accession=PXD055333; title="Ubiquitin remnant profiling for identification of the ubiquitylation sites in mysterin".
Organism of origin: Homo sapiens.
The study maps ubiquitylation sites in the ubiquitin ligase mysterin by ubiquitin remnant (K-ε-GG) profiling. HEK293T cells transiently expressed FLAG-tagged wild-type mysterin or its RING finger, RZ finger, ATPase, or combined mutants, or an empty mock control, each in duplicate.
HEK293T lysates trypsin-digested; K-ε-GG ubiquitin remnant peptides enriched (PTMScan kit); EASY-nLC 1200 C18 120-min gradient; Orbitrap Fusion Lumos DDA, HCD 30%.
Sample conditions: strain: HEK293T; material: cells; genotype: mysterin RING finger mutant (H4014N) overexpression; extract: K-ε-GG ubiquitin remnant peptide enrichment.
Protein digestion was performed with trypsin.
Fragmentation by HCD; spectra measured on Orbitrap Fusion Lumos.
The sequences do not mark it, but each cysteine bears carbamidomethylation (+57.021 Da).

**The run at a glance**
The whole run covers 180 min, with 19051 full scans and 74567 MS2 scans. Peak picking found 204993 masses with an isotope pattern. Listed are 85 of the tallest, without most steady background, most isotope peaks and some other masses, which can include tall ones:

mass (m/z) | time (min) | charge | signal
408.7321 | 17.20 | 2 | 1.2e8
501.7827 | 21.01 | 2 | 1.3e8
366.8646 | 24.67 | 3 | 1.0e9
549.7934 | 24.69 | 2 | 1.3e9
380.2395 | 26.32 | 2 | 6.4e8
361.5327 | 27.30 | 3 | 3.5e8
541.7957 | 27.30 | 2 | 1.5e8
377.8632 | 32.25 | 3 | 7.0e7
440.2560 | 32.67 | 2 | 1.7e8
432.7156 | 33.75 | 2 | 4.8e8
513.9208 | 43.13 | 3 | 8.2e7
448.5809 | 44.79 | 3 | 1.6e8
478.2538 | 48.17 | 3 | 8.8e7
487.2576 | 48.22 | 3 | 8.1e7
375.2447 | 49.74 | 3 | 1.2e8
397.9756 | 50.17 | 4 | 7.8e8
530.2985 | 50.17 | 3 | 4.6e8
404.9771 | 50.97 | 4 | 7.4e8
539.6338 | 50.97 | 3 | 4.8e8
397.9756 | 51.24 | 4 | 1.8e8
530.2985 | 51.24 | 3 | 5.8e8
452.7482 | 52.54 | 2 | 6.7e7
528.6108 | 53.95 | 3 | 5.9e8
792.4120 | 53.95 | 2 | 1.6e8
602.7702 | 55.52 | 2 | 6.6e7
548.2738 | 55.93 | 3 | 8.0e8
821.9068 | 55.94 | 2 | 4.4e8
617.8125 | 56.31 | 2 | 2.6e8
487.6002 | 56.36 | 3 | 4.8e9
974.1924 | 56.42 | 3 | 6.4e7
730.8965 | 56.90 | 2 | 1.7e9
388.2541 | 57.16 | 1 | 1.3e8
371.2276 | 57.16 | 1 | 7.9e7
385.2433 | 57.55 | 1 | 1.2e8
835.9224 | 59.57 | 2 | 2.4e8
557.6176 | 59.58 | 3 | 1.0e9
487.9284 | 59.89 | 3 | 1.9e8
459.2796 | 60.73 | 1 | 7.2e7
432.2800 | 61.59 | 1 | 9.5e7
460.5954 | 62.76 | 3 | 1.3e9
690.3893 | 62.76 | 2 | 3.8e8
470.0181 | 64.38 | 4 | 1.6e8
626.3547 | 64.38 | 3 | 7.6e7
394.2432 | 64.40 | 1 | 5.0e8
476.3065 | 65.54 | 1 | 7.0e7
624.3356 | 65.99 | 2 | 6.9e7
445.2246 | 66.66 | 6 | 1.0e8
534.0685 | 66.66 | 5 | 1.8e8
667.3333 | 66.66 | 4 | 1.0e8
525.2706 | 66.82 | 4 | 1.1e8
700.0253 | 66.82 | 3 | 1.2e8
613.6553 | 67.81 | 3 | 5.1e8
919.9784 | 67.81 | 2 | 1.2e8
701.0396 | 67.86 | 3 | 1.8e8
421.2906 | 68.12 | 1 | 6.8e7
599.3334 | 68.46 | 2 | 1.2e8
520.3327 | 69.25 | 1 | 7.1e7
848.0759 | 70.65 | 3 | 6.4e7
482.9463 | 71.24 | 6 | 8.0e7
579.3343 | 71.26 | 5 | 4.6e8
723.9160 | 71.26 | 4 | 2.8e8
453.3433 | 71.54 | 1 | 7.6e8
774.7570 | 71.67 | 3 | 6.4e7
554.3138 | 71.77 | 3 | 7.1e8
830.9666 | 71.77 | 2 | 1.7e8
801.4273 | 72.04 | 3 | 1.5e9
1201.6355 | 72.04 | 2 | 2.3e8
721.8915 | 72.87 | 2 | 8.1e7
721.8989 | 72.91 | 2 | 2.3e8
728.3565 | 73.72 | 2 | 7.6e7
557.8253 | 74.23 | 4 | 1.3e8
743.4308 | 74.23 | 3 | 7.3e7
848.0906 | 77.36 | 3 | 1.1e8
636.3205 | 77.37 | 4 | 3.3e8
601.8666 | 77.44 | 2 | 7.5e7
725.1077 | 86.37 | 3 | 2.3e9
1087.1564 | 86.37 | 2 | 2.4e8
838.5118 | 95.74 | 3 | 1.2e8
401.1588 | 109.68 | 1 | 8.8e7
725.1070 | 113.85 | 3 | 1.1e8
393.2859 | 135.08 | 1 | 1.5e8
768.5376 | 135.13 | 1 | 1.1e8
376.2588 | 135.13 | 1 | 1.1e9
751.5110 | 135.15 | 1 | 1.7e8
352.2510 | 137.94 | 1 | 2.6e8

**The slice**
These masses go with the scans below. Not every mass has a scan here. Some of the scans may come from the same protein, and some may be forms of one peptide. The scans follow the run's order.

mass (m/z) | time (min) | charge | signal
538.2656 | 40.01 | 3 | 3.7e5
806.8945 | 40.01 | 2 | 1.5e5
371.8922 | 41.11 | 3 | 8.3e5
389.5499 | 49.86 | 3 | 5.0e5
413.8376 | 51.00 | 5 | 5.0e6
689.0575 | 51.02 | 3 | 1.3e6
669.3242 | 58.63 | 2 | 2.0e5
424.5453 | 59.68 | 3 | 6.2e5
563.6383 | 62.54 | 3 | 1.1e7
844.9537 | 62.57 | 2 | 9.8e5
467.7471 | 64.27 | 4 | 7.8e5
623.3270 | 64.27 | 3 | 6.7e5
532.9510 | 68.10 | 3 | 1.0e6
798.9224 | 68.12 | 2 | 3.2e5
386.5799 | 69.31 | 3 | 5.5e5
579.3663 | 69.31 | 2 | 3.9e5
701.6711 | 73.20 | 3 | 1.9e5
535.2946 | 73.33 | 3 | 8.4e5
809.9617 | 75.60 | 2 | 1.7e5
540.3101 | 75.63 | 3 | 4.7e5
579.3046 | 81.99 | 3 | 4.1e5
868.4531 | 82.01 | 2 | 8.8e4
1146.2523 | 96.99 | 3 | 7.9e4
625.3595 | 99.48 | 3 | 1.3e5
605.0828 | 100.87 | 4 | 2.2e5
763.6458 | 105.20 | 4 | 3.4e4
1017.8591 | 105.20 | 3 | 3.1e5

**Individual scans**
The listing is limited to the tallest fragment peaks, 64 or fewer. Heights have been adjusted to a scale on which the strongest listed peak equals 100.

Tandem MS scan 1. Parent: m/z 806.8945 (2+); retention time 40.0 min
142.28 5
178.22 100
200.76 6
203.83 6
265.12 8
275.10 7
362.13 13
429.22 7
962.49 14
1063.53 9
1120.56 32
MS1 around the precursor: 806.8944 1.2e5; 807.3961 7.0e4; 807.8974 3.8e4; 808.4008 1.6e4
Assigned peaks:
y8: 962.49
y9: 1063.53
y10: 1120.56
b2-H2O: 275.10
b3-H2O: 362.13
a2: 265.12
Call: EYSIGTGSTK[+114.0429]QEAK [weak]
Protein: Interferon-induced, double-stranded RNA-activated protein kinase (EIF2AK2, P19525), if the peptide is right

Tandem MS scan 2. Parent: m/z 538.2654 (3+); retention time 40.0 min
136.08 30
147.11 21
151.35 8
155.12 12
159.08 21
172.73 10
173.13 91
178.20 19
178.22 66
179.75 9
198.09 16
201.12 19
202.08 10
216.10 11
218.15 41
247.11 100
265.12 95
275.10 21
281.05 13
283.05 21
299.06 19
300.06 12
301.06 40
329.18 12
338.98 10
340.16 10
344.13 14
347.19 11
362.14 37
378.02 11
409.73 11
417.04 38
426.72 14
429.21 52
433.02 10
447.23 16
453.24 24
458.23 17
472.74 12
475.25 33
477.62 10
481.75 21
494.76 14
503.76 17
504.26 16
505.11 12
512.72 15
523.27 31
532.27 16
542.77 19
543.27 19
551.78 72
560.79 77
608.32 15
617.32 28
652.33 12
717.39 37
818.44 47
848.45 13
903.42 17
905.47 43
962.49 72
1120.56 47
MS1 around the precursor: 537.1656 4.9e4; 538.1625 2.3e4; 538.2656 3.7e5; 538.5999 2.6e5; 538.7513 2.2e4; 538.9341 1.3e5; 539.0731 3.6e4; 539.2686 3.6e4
Assigned peaks:
y1: 147.11
y2: 218.15
y3: 347.19
y4: 475.25
y5: 717.39
y6: 818.44
y6²⁺: 409.73
y7: 905.47
y7²⁺: 453.24
y8: 962.49
y8²⁺: 481.75
y9²⁺: 532.27
y10: 1120.56
y10²⁺: 560.79
y11²⁺: 617.32
y2-NH3: 201.12
y3-H2O: 329.18
y4-NH3: 458.23
y8-H2O²⁺: 472.74
y9-H2O²⁺: 523.27
y10-H2O²⁺: 551.78
y11-H2O²⁺: 608.32
y12-NH3²⁺: 652.33
b2-H2O: 275.10
b3-H2O: 362.14
a2: 265.12
internal GT: 159.08
internal GTG-H2O: 198.09
internal GTG: 216.10
Y immonium: 136.08
Call: EYSIGTGSTK[+114.0429]QEAK [very strong]
Protein: Interferon-induced, double-stranded RNA-activated protein kinase (EIF2AK2, P19525)

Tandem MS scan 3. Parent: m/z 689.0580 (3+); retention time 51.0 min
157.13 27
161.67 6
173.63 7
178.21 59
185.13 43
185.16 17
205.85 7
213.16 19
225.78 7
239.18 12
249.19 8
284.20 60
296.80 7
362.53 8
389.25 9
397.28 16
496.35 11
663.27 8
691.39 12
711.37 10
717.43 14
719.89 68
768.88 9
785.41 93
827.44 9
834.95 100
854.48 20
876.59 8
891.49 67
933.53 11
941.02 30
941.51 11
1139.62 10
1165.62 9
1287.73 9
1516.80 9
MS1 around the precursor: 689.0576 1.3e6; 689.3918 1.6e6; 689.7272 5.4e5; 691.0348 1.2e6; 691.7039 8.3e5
Assigned peaks:
y3: 389.25
y7: 717.43
y8: 854.48
y11: 1139.62
y12²⁺: 691.39
y13²⁺: 719.89
y14²⁺: 785.41
y15²⁺: 834.95
y16²⁺: 891.49
y17²⁺: 941.02
b2: 185.13
b3: 284.20
b4: 397.28
b5: 496.35
y13-NH3²⁺: 711.37
a2: 157.13
internal LV-CO: 185.16
internal LV: 213.16
Call: ALVIVMGK[+114.0429]EGVHGGTLNKK [very strong]
Protein: Isoform IIb of Profilin-2 (PFN2, P35080-2)

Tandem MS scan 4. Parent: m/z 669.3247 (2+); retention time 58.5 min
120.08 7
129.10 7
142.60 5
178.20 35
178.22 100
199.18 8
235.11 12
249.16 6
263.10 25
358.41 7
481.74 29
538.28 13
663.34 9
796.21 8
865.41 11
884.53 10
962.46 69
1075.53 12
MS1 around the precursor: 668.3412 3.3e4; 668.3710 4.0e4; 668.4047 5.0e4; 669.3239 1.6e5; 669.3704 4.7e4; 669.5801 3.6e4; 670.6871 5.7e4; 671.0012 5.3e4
Assigned peaks:
y6: 865.41
y7: 962.46
y7²⁺: 481.74
y8: 1075.53
y8²⁺: 538.28
b2: 263.10
y1-H2O: 129.10
a2: 235.11
F immonium: 120.08
Call: FDLPDMK[+114.0429]ETK [moderate]; else FDLPDMKETK[+114.0429] [very weak]
Protein: Interferon-induced, double-stranded RNA-activated protein kinase (EIF2AK2, P19525)

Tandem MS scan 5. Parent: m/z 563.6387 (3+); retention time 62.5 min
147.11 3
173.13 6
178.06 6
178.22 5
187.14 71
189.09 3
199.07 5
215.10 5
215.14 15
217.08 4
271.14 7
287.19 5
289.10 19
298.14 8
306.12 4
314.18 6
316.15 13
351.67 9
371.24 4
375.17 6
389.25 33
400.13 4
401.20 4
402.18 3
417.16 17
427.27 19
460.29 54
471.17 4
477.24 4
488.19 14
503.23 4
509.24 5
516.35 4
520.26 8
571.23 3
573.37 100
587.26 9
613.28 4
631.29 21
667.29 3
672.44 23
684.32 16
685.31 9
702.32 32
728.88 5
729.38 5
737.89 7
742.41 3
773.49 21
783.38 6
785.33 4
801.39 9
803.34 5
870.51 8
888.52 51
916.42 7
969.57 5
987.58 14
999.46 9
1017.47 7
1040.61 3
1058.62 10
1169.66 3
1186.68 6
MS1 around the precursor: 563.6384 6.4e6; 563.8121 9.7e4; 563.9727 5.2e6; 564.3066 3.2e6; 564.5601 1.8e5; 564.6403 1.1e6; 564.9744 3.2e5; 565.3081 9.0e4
Assigned peaks:
y1: 147.11
y9: 987.58
y10: 1058.62
y11: 1186.68
b3: 503.23
b4: 631.29
b4²⁺: 316.15
b5: 702.32
b5²⁺: 351.67
y9-H2O: 969.57
y10-H2O: 1040.61
y11-NH3: 1169.66
b4-H2O: 613.28
b5-H2O: 684.32
b5-NH3: 685.31
Call: EMK[+114.0429]QATDLKAAQLK [strong]
Protein: G patch domain-containing protein 1 (GPATCH1, Q9BRR8)

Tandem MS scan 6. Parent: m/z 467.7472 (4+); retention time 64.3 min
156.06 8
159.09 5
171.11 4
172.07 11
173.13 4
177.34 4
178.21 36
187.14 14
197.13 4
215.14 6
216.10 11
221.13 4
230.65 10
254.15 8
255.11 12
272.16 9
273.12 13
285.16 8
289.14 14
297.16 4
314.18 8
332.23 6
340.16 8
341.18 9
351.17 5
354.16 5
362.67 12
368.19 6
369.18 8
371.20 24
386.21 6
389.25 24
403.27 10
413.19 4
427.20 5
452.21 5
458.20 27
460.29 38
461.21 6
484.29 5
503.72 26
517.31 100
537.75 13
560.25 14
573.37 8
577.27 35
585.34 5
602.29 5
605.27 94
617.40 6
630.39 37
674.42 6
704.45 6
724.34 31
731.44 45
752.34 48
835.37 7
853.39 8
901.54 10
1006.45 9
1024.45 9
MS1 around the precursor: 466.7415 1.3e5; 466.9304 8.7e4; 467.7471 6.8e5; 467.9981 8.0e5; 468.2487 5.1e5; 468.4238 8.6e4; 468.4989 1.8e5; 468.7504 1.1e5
Assigned peaks:
y2: 389.25
y3: 460.29
y3²⁺: 230.65
y4: 517.31
y5: 630.39
y6: 731.44
y8: 901.54
b4: 458.20
b5: 605.27
b6: 752.34
b7: 853.39
b7²⁺: 427.20
b9: 1024.45
b2-NH3: 255.11
b7-H2O: 835.37
b9-H2O: 1006.45
b9-H2O²⁺: 503.72
a5: 577.27
a6: 724.34
internal GL: 171.11
internal NG: 172.07
internal LT-CO: 187.14
internal LT-H2O: 197.13
internal LT: 215.14
internal TN: 216.10
internal GLT-H2O: 254.15
internal GLT: 272.16
internal TNG: 273.12
internal NGL: 285.16
internal AK[+114.0429]: 314.18
internal GAK[+114.0429]: 371.20
Call: DREGFFTNGLTLGAK[+114.0429]K [very strong]
Protein: Isoform IIb of Profilin-2 (PFN2, P35080-2) (or a close relative)

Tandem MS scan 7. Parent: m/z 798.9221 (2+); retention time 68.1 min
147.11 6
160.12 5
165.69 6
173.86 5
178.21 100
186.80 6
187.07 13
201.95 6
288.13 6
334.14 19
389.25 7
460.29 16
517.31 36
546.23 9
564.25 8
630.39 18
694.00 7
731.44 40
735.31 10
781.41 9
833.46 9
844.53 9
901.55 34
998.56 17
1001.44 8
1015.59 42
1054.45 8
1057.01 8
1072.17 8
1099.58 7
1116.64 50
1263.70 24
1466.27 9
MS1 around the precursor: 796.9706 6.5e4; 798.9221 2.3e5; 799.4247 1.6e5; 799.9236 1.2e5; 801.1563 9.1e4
Against scan 6, the neutral mass is about 271.13 Da lighter. The peaks in common include scan 6's y2, y3, y4, y5, y6 and y8. Shifted by that mass: that scan's b4 to 187.07 (b2 here), b5 to 334.14 (b3 here).
Assigned peaks:
y1: 147.11
y2: 389.25
y3: 460.29
y4: 517.31
y5: 630.39
y6: 731.44
y7: 844.53
y8: 901.55
y9: 1015.59
y10: 1116.64
y11: 1263.70
b2: 187.07
b3: 334.14
y9-NH3: 998.56
b5-H2O: 564.25
b7-H2O: 735.31
Call: EGFFTNGLTLGAK[+114.0429]K [very strong]
Protein: Isoform IIb of Profilin-2 (PFN2, P35080-2) (or a close relative)

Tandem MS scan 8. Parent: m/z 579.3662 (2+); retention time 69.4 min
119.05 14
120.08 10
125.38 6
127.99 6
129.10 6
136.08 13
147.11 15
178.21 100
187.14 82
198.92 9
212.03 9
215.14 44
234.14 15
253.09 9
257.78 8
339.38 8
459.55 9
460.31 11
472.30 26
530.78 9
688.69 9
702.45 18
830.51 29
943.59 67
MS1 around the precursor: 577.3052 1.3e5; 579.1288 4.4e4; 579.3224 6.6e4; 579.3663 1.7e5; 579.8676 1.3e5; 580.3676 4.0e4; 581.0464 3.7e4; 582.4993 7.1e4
Assigned peaks:
y1: 147.11
y2: 234.14
y4: 460.31
y5: 702.45
y6: 830.51
y7: 943.59
y7²⁺: 472.30
b2: 215.14
y1-H2O: 129.10
a2: 187.14
Call: TLLQK[+114.0429]LLSK [very strong]
Protein: Interferon-induced, double-stranded RNA-activated protein kinase (EIF2AK2, P19525)

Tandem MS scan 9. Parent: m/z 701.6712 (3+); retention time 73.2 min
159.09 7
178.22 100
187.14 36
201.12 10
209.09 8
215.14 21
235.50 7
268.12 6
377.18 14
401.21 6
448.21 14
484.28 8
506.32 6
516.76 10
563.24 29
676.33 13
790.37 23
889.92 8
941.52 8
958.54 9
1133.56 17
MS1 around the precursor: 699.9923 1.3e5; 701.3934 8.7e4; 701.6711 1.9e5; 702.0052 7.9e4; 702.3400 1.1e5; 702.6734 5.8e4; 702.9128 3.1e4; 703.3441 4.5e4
Assigned peaks:
y4: 448.21
y5: 563.24
y6: 676.33
y7: 790.37
y8²⁺: 516.76
y9: 1133.56
b2-H2O: 209.09
W immonium: 159.09
Call: EPVSLEEWTK[+114.0429]NIDSEGR [strong]
Protein: TBC1 domain family member 15 (TBC1D15, Q8TC07)

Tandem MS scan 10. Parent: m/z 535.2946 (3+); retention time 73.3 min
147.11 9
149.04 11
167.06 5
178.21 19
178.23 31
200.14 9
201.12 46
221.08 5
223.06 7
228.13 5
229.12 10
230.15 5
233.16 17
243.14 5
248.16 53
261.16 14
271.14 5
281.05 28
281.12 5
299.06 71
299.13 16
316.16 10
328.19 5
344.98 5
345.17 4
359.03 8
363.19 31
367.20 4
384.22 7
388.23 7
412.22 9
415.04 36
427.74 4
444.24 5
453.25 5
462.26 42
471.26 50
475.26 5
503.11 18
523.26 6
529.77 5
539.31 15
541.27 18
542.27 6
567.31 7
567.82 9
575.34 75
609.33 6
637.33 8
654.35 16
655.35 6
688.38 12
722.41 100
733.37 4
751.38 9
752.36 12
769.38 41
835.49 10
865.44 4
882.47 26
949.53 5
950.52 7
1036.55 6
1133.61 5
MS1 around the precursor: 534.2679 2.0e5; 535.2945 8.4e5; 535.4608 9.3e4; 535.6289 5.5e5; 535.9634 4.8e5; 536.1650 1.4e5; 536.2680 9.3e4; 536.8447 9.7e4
Assigned peaks:
y1: 147.11
y2: 248.16
y3: 363.19
y4: 462.26
y5: 575.34
y6: 722.41
y7: 835.49
y8: 949.53
y10²⁺: 567.31
y11²⁺: 688.38
b2: 229.12
b3: 471.26
b5: 655.35
b6: 769.38
b7: 882.47
y2-H2O: 230.15
y3-H2O: 345.17
y4-H2O: 444.24
b3-H2O: 453.25
b5-H2O: 637.33
b6-H2O: 751.38
b6-NH3: 752.36
b7-NH3: 865.44
a2: 201.12
internal NI-CO: 200.14
internal NI: 228.13
internal IF-CO: 233.16
internal IF: 261.16
internal PSN-H2O: 281.12
internal PSN: 299.13
internal LVD: 328.19
internal PSNI: 412.22
internal FLVD: 475.26
internal K[+114.0429]PSN: 541.27
y10²⁺ isotope: 567.82
Call: DLK[+114.0429]PSNIFLVDTK [very strong]
Protein: Interferon-induced, double-stranded RNA-activated protein kinase (EIF2AK2, P19525)

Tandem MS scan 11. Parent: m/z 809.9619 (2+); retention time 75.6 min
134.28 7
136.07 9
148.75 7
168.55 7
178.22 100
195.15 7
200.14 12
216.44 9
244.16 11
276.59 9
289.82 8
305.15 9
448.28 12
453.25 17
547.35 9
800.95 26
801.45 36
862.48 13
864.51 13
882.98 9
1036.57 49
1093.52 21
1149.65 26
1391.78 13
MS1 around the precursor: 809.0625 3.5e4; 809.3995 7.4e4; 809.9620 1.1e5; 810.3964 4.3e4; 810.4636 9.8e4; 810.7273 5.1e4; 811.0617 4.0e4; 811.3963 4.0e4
Assigned peaks:
y4: 448.28
y5: 547.35
y8: 864.51
y10: 1036.57
y11: 1149.65
y12: 1391.78
b3-NH3: 453.25
a2: 200.14
parent-H2O²⁺: 800.95
parent-NH3²⁺: 801.45
Call: QVK[+114.0429]IGDFGLVTSLK [strong]
Protein: Interferon-induced, double-stranded RNA-activated protein kinase (EIF2AK2, P19525)

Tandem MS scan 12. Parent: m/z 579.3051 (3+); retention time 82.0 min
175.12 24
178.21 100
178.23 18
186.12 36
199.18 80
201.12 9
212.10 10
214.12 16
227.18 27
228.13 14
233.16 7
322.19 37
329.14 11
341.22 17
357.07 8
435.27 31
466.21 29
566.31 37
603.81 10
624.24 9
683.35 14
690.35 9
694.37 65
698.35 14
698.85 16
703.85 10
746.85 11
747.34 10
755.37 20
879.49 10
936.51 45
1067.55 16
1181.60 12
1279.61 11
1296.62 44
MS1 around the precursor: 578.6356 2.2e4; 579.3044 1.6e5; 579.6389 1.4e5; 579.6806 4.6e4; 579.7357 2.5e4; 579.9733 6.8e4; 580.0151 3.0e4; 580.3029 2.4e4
Assigned peaks:
y1: 175.12
y2: 322.19
y3: 435.27
y4: 566.31
y5: 694.37
y6: 936.51
y7: 1067.55
y8: 1181.60
y9: 1296.62
y10²⁺: 698.35
y11²⁺: 755.37
b2: 227.18
b3: 341.22
y11-NH3²⁺: 746.85
b11-H2O²⁺: 698.85
a2: 199.18
internal NV-CO: 186.12
internal NV: 214.12
internal LN: 228.13
internal NVD: 329.14
Call: ILNVDNMK[+114.0429]QMIFR [very strong]
Protein: TBC1 domain family member 15 (TBC1D15, Q8TC07)

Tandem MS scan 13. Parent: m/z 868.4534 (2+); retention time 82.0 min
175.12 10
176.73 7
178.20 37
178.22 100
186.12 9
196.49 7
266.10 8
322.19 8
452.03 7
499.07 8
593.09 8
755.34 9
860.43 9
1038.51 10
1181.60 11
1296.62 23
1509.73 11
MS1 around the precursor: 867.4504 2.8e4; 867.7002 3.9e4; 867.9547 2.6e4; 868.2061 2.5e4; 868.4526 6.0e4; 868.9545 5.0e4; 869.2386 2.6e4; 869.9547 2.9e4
The same neutral mass as scan 12, at another charge and at about the same time. Shared peaks include that scan's y1, y2, y8 and y9.
Assigned peaks:
y1: 175.12
y2: 322.19
y8: 1181.60
y9: 1296.62
y11: 1509.73
Call: ILNVDNMK[+114.0429]QMIFR [strong]
Protein: TBC1 domain family member 15 (TBC1D15, Q8TC07)

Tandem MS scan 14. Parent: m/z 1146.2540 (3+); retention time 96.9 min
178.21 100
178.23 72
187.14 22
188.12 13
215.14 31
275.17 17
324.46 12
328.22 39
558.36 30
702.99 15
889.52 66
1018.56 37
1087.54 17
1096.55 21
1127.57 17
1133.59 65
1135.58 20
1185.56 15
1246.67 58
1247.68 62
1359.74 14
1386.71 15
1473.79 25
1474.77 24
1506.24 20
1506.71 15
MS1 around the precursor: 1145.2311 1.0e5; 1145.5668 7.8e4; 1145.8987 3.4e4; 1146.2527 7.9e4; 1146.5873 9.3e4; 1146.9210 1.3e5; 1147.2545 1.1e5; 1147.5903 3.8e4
Assigned peaks:
y2: 275.17
y5: 558.36
y8: 889.52
y9: 1018.56
y10: 1133.59
y11: 1246.67
y12: 1359.74
y13: 1473.79
b2: 215.14
b3: 328.22
a2: 187.14
y11 isotope: 1247.68
Call: TLLVNCQNK[+114.0429]SLSQSFENLLDEPAYGLIQK [strong]
Protein: a variant or close relative of TBC1 domain family member 15 (TBC1D15, Q8TC07)

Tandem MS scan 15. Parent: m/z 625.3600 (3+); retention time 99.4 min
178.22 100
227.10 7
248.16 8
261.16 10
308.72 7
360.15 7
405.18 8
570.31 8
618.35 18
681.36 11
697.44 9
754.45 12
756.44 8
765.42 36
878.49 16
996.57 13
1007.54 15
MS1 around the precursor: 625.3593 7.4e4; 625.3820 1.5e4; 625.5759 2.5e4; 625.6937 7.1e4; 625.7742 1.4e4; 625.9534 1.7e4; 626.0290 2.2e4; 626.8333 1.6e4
Assigned peaks:
y2: 248.16
y5: 618.35
y6: 765.42
y7: 878.49
y8: 1007.54
b6: 754.45
b8: 996.57
internal LF: 261.16
internal FEQ: 405.18
Call: LDK[+114.0429]VLALELFEQITK [strong]
Protein: Interferon-induced, double-stranded RNA-activated protein kinase (EIF2AK2, P19525)

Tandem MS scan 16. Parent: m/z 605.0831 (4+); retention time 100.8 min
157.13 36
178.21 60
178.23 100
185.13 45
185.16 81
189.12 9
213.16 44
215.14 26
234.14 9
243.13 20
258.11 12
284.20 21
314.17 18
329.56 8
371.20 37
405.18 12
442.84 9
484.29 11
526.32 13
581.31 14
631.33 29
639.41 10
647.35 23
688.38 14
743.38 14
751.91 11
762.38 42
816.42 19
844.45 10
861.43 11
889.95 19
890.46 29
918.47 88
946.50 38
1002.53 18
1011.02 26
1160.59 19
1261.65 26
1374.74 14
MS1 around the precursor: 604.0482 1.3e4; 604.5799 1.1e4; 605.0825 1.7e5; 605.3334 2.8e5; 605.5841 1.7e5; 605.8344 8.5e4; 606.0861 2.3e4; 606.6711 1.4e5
Assigned peaks:
y2: 234.14
y3: 371.20
y4: 484.29
y5: 647.35
y6: 762.38
y8: 918.47
y9: 1160.59
y10: 1261.65
y10²⁺: 631.33
y11: 1374.74
y12²⁺: 751.91
y13²⁺: 816.42
y14²⁺: 889.95
y15²⁺: 946.50
y16²⁺: 1011.02
b2: 213.16
b3: 284.20
b5: 526.32
b6: 639.41
y12-NH3²⁺: 743.38
a2: 185.16
internal LA-CO: 157.13
internal LA: 185.13
internal IT: 215.14
internal LE: 243.13
internal EQ: 258.11
internal ALE: 314.17
Call: VLALELFEQITK[+114.0429]GVDYIHSK [very strong]
Protein: Interferon-induced, double-stranded RNA-activated protein kinase (EIF2AK2, P19525)

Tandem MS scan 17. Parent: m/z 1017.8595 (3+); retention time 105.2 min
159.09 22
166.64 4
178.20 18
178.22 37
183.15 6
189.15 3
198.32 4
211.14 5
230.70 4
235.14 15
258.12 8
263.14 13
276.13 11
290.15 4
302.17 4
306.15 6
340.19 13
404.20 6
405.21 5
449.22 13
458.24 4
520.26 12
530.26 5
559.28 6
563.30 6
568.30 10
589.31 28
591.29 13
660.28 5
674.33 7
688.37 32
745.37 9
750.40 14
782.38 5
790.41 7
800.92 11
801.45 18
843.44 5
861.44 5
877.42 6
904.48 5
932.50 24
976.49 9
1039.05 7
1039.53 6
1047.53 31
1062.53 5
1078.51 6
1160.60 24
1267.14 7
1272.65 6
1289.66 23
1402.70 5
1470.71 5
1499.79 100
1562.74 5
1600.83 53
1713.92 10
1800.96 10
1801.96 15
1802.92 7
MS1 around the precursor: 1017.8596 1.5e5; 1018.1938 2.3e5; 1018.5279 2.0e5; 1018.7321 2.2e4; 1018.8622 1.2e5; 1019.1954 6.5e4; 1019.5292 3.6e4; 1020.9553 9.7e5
Assigned peaks:
y2: 290.15
y4: 589.31
y5: 688.37
y7: 932.50
y8: 1047.53
y9: 1160.60
y10: 1289.66
y12: 1499.79
y12²⁺: 750.40
y13: 1600.83
y13²⁺: 800.92
y14: 1713.92
y15: 1800.96
b2: 263.14
b3: 449.22
b4: 520.26
b5: 591.29
b9: 877.42
b10: 976.49
y7-NH3²⁺: 458.24
b6-H2O: 674.33
b7-H2O: 745.37
a2: 235.14
a5: 563.30
internal PI-CO: 183.15
internal PI: 211.14
internal WA: 258.12
internal FQ: 276.13
internal SIT: 302.17
internal PIE: 340.19
W immonium: 159.09
y15 isotope: 1801.96
Call: YVWAATAGGVFQSITPIEIDMIVGK[+114.0429]DR [very strong]
Protein: Isoform IIb of Profilin-2 (PFN2, P35080-2) (or a close relative)

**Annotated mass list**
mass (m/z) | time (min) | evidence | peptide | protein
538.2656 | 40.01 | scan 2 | EYSIGTGSTK[+114.0429]QEAK | EIF2AK2
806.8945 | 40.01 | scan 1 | EYSIGTGSTK[+114.0429]QEAK (uncertain) | EIF2AK2, if the peptide is right
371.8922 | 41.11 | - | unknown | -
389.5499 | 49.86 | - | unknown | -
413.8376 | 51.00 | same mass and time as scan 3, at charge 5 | ALVIVMGK[+114.0429]EGVHGGTLNKK | PFN2
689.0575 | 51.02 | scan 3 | ALVIVMGK[+114.0429]EGVHGGTLNKK | PFN2
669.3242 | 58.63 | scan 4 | FDLPDMK[+114.0429]ETK (site uncertain) | EIF2AK2
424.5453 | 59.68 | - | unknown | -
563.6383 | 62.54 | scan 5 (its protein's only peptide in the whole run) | EMK[+114.0429]QATDLKAAQLK | GPATCH1 (rests on one peptide)
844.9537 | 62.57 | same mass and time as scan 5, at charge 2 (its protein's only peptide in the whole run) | EMK[+114.0429]QATDLKAAQLK | GPATCH1 (rests on one peptide)
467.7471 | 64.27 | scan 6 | DREGFFTNGLTLGAK[+114.0429]K | PFN2 (or a close relative)
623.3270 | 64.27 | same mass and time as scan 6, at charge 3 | DREGFFTNGLTLGAK[+114.0429]K | PFN2 (or a close relative)
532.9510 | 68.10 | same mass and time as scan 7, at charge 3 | EGFFTNGLTLGAK[+114.0429]K | PFN2 (or a close relative)
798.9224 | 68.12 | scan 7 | EGFFTNGLTLGAK[+114.0429]K | PFN2 (or a close relative)
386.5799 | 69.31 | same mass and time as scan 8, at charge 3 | TLLQK[+114.0429]LLSK | EIF2AK2
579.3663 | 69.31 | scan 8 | TLLQK[+114.0429]LLSK | EIF2AK2
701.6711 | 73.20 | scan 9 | EPVSLEEWTK[+114.0429]NIDSEGR | TBC1D15
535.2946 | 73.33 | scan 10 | DLK[+114.0429]PSNIFLVDTK | EIF2AK2
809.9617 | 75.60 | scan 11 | QVK[+114.0429]IGDFGLVTSLK | EIF2AK2
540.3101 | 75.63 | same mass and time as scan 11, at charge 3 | QVK[+114.0429]IGDFGLVTSLK | EIF2AK2
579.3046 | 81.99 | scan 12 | ILNVDNMK[+114.0429]QMIFR | TBC1D15
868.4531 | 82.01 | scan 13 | ILNVDNMK[+114.0429]QMIFR | TBC1D15
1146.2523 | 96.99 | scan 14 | TLLVNCQNK[+114.0429]SLSQSFENLLDEPAYGLIQK | a variant or close relative of TBC1D15
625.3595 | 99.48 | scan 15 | LDK[+114.0429]VLALELFEQITK | EIF2AK2
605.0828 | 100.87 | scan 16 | VLALELFEQITK[+114.0429]GVDYIHSK | EIF2AK2
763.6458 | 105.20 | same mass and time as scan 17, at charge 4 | YVWAATAGGVFQSITPIEIDMIVGK[+114.0429]DR | PFN2 (or a close relative)
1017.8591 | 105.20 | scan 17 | YVWAATAGGVFQSITPIEIDMIVGK[+114.0429]DR | PFN2 (or a close relative)

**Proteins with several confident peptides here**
- Scans 2, 4, 8, 10, 11, 15 and 16: 7 peptides of Interferon-induced, double-stranded RNA-activated protein kinase (EIF2AK2, P19525). These scans cover residues 141-154, 247-256, 386-408, 414-440 and 513-521 of its 551 residues. Scan 1 may belong here too.
- Scans 3, 6, 7 and 17: 4 peptides of Isoform IIb of Profilin-2 (PFN2, P35080-2). These scans cover residues 30-70 and 109-127 of its 140 residues. 3 of the peptides could also come from a close relative.
- Scans 9, 12, 13 and 14: 3 peptides of TBC1 domain family member 15 (TBC1D15, Q8TC07) or of its close relatives.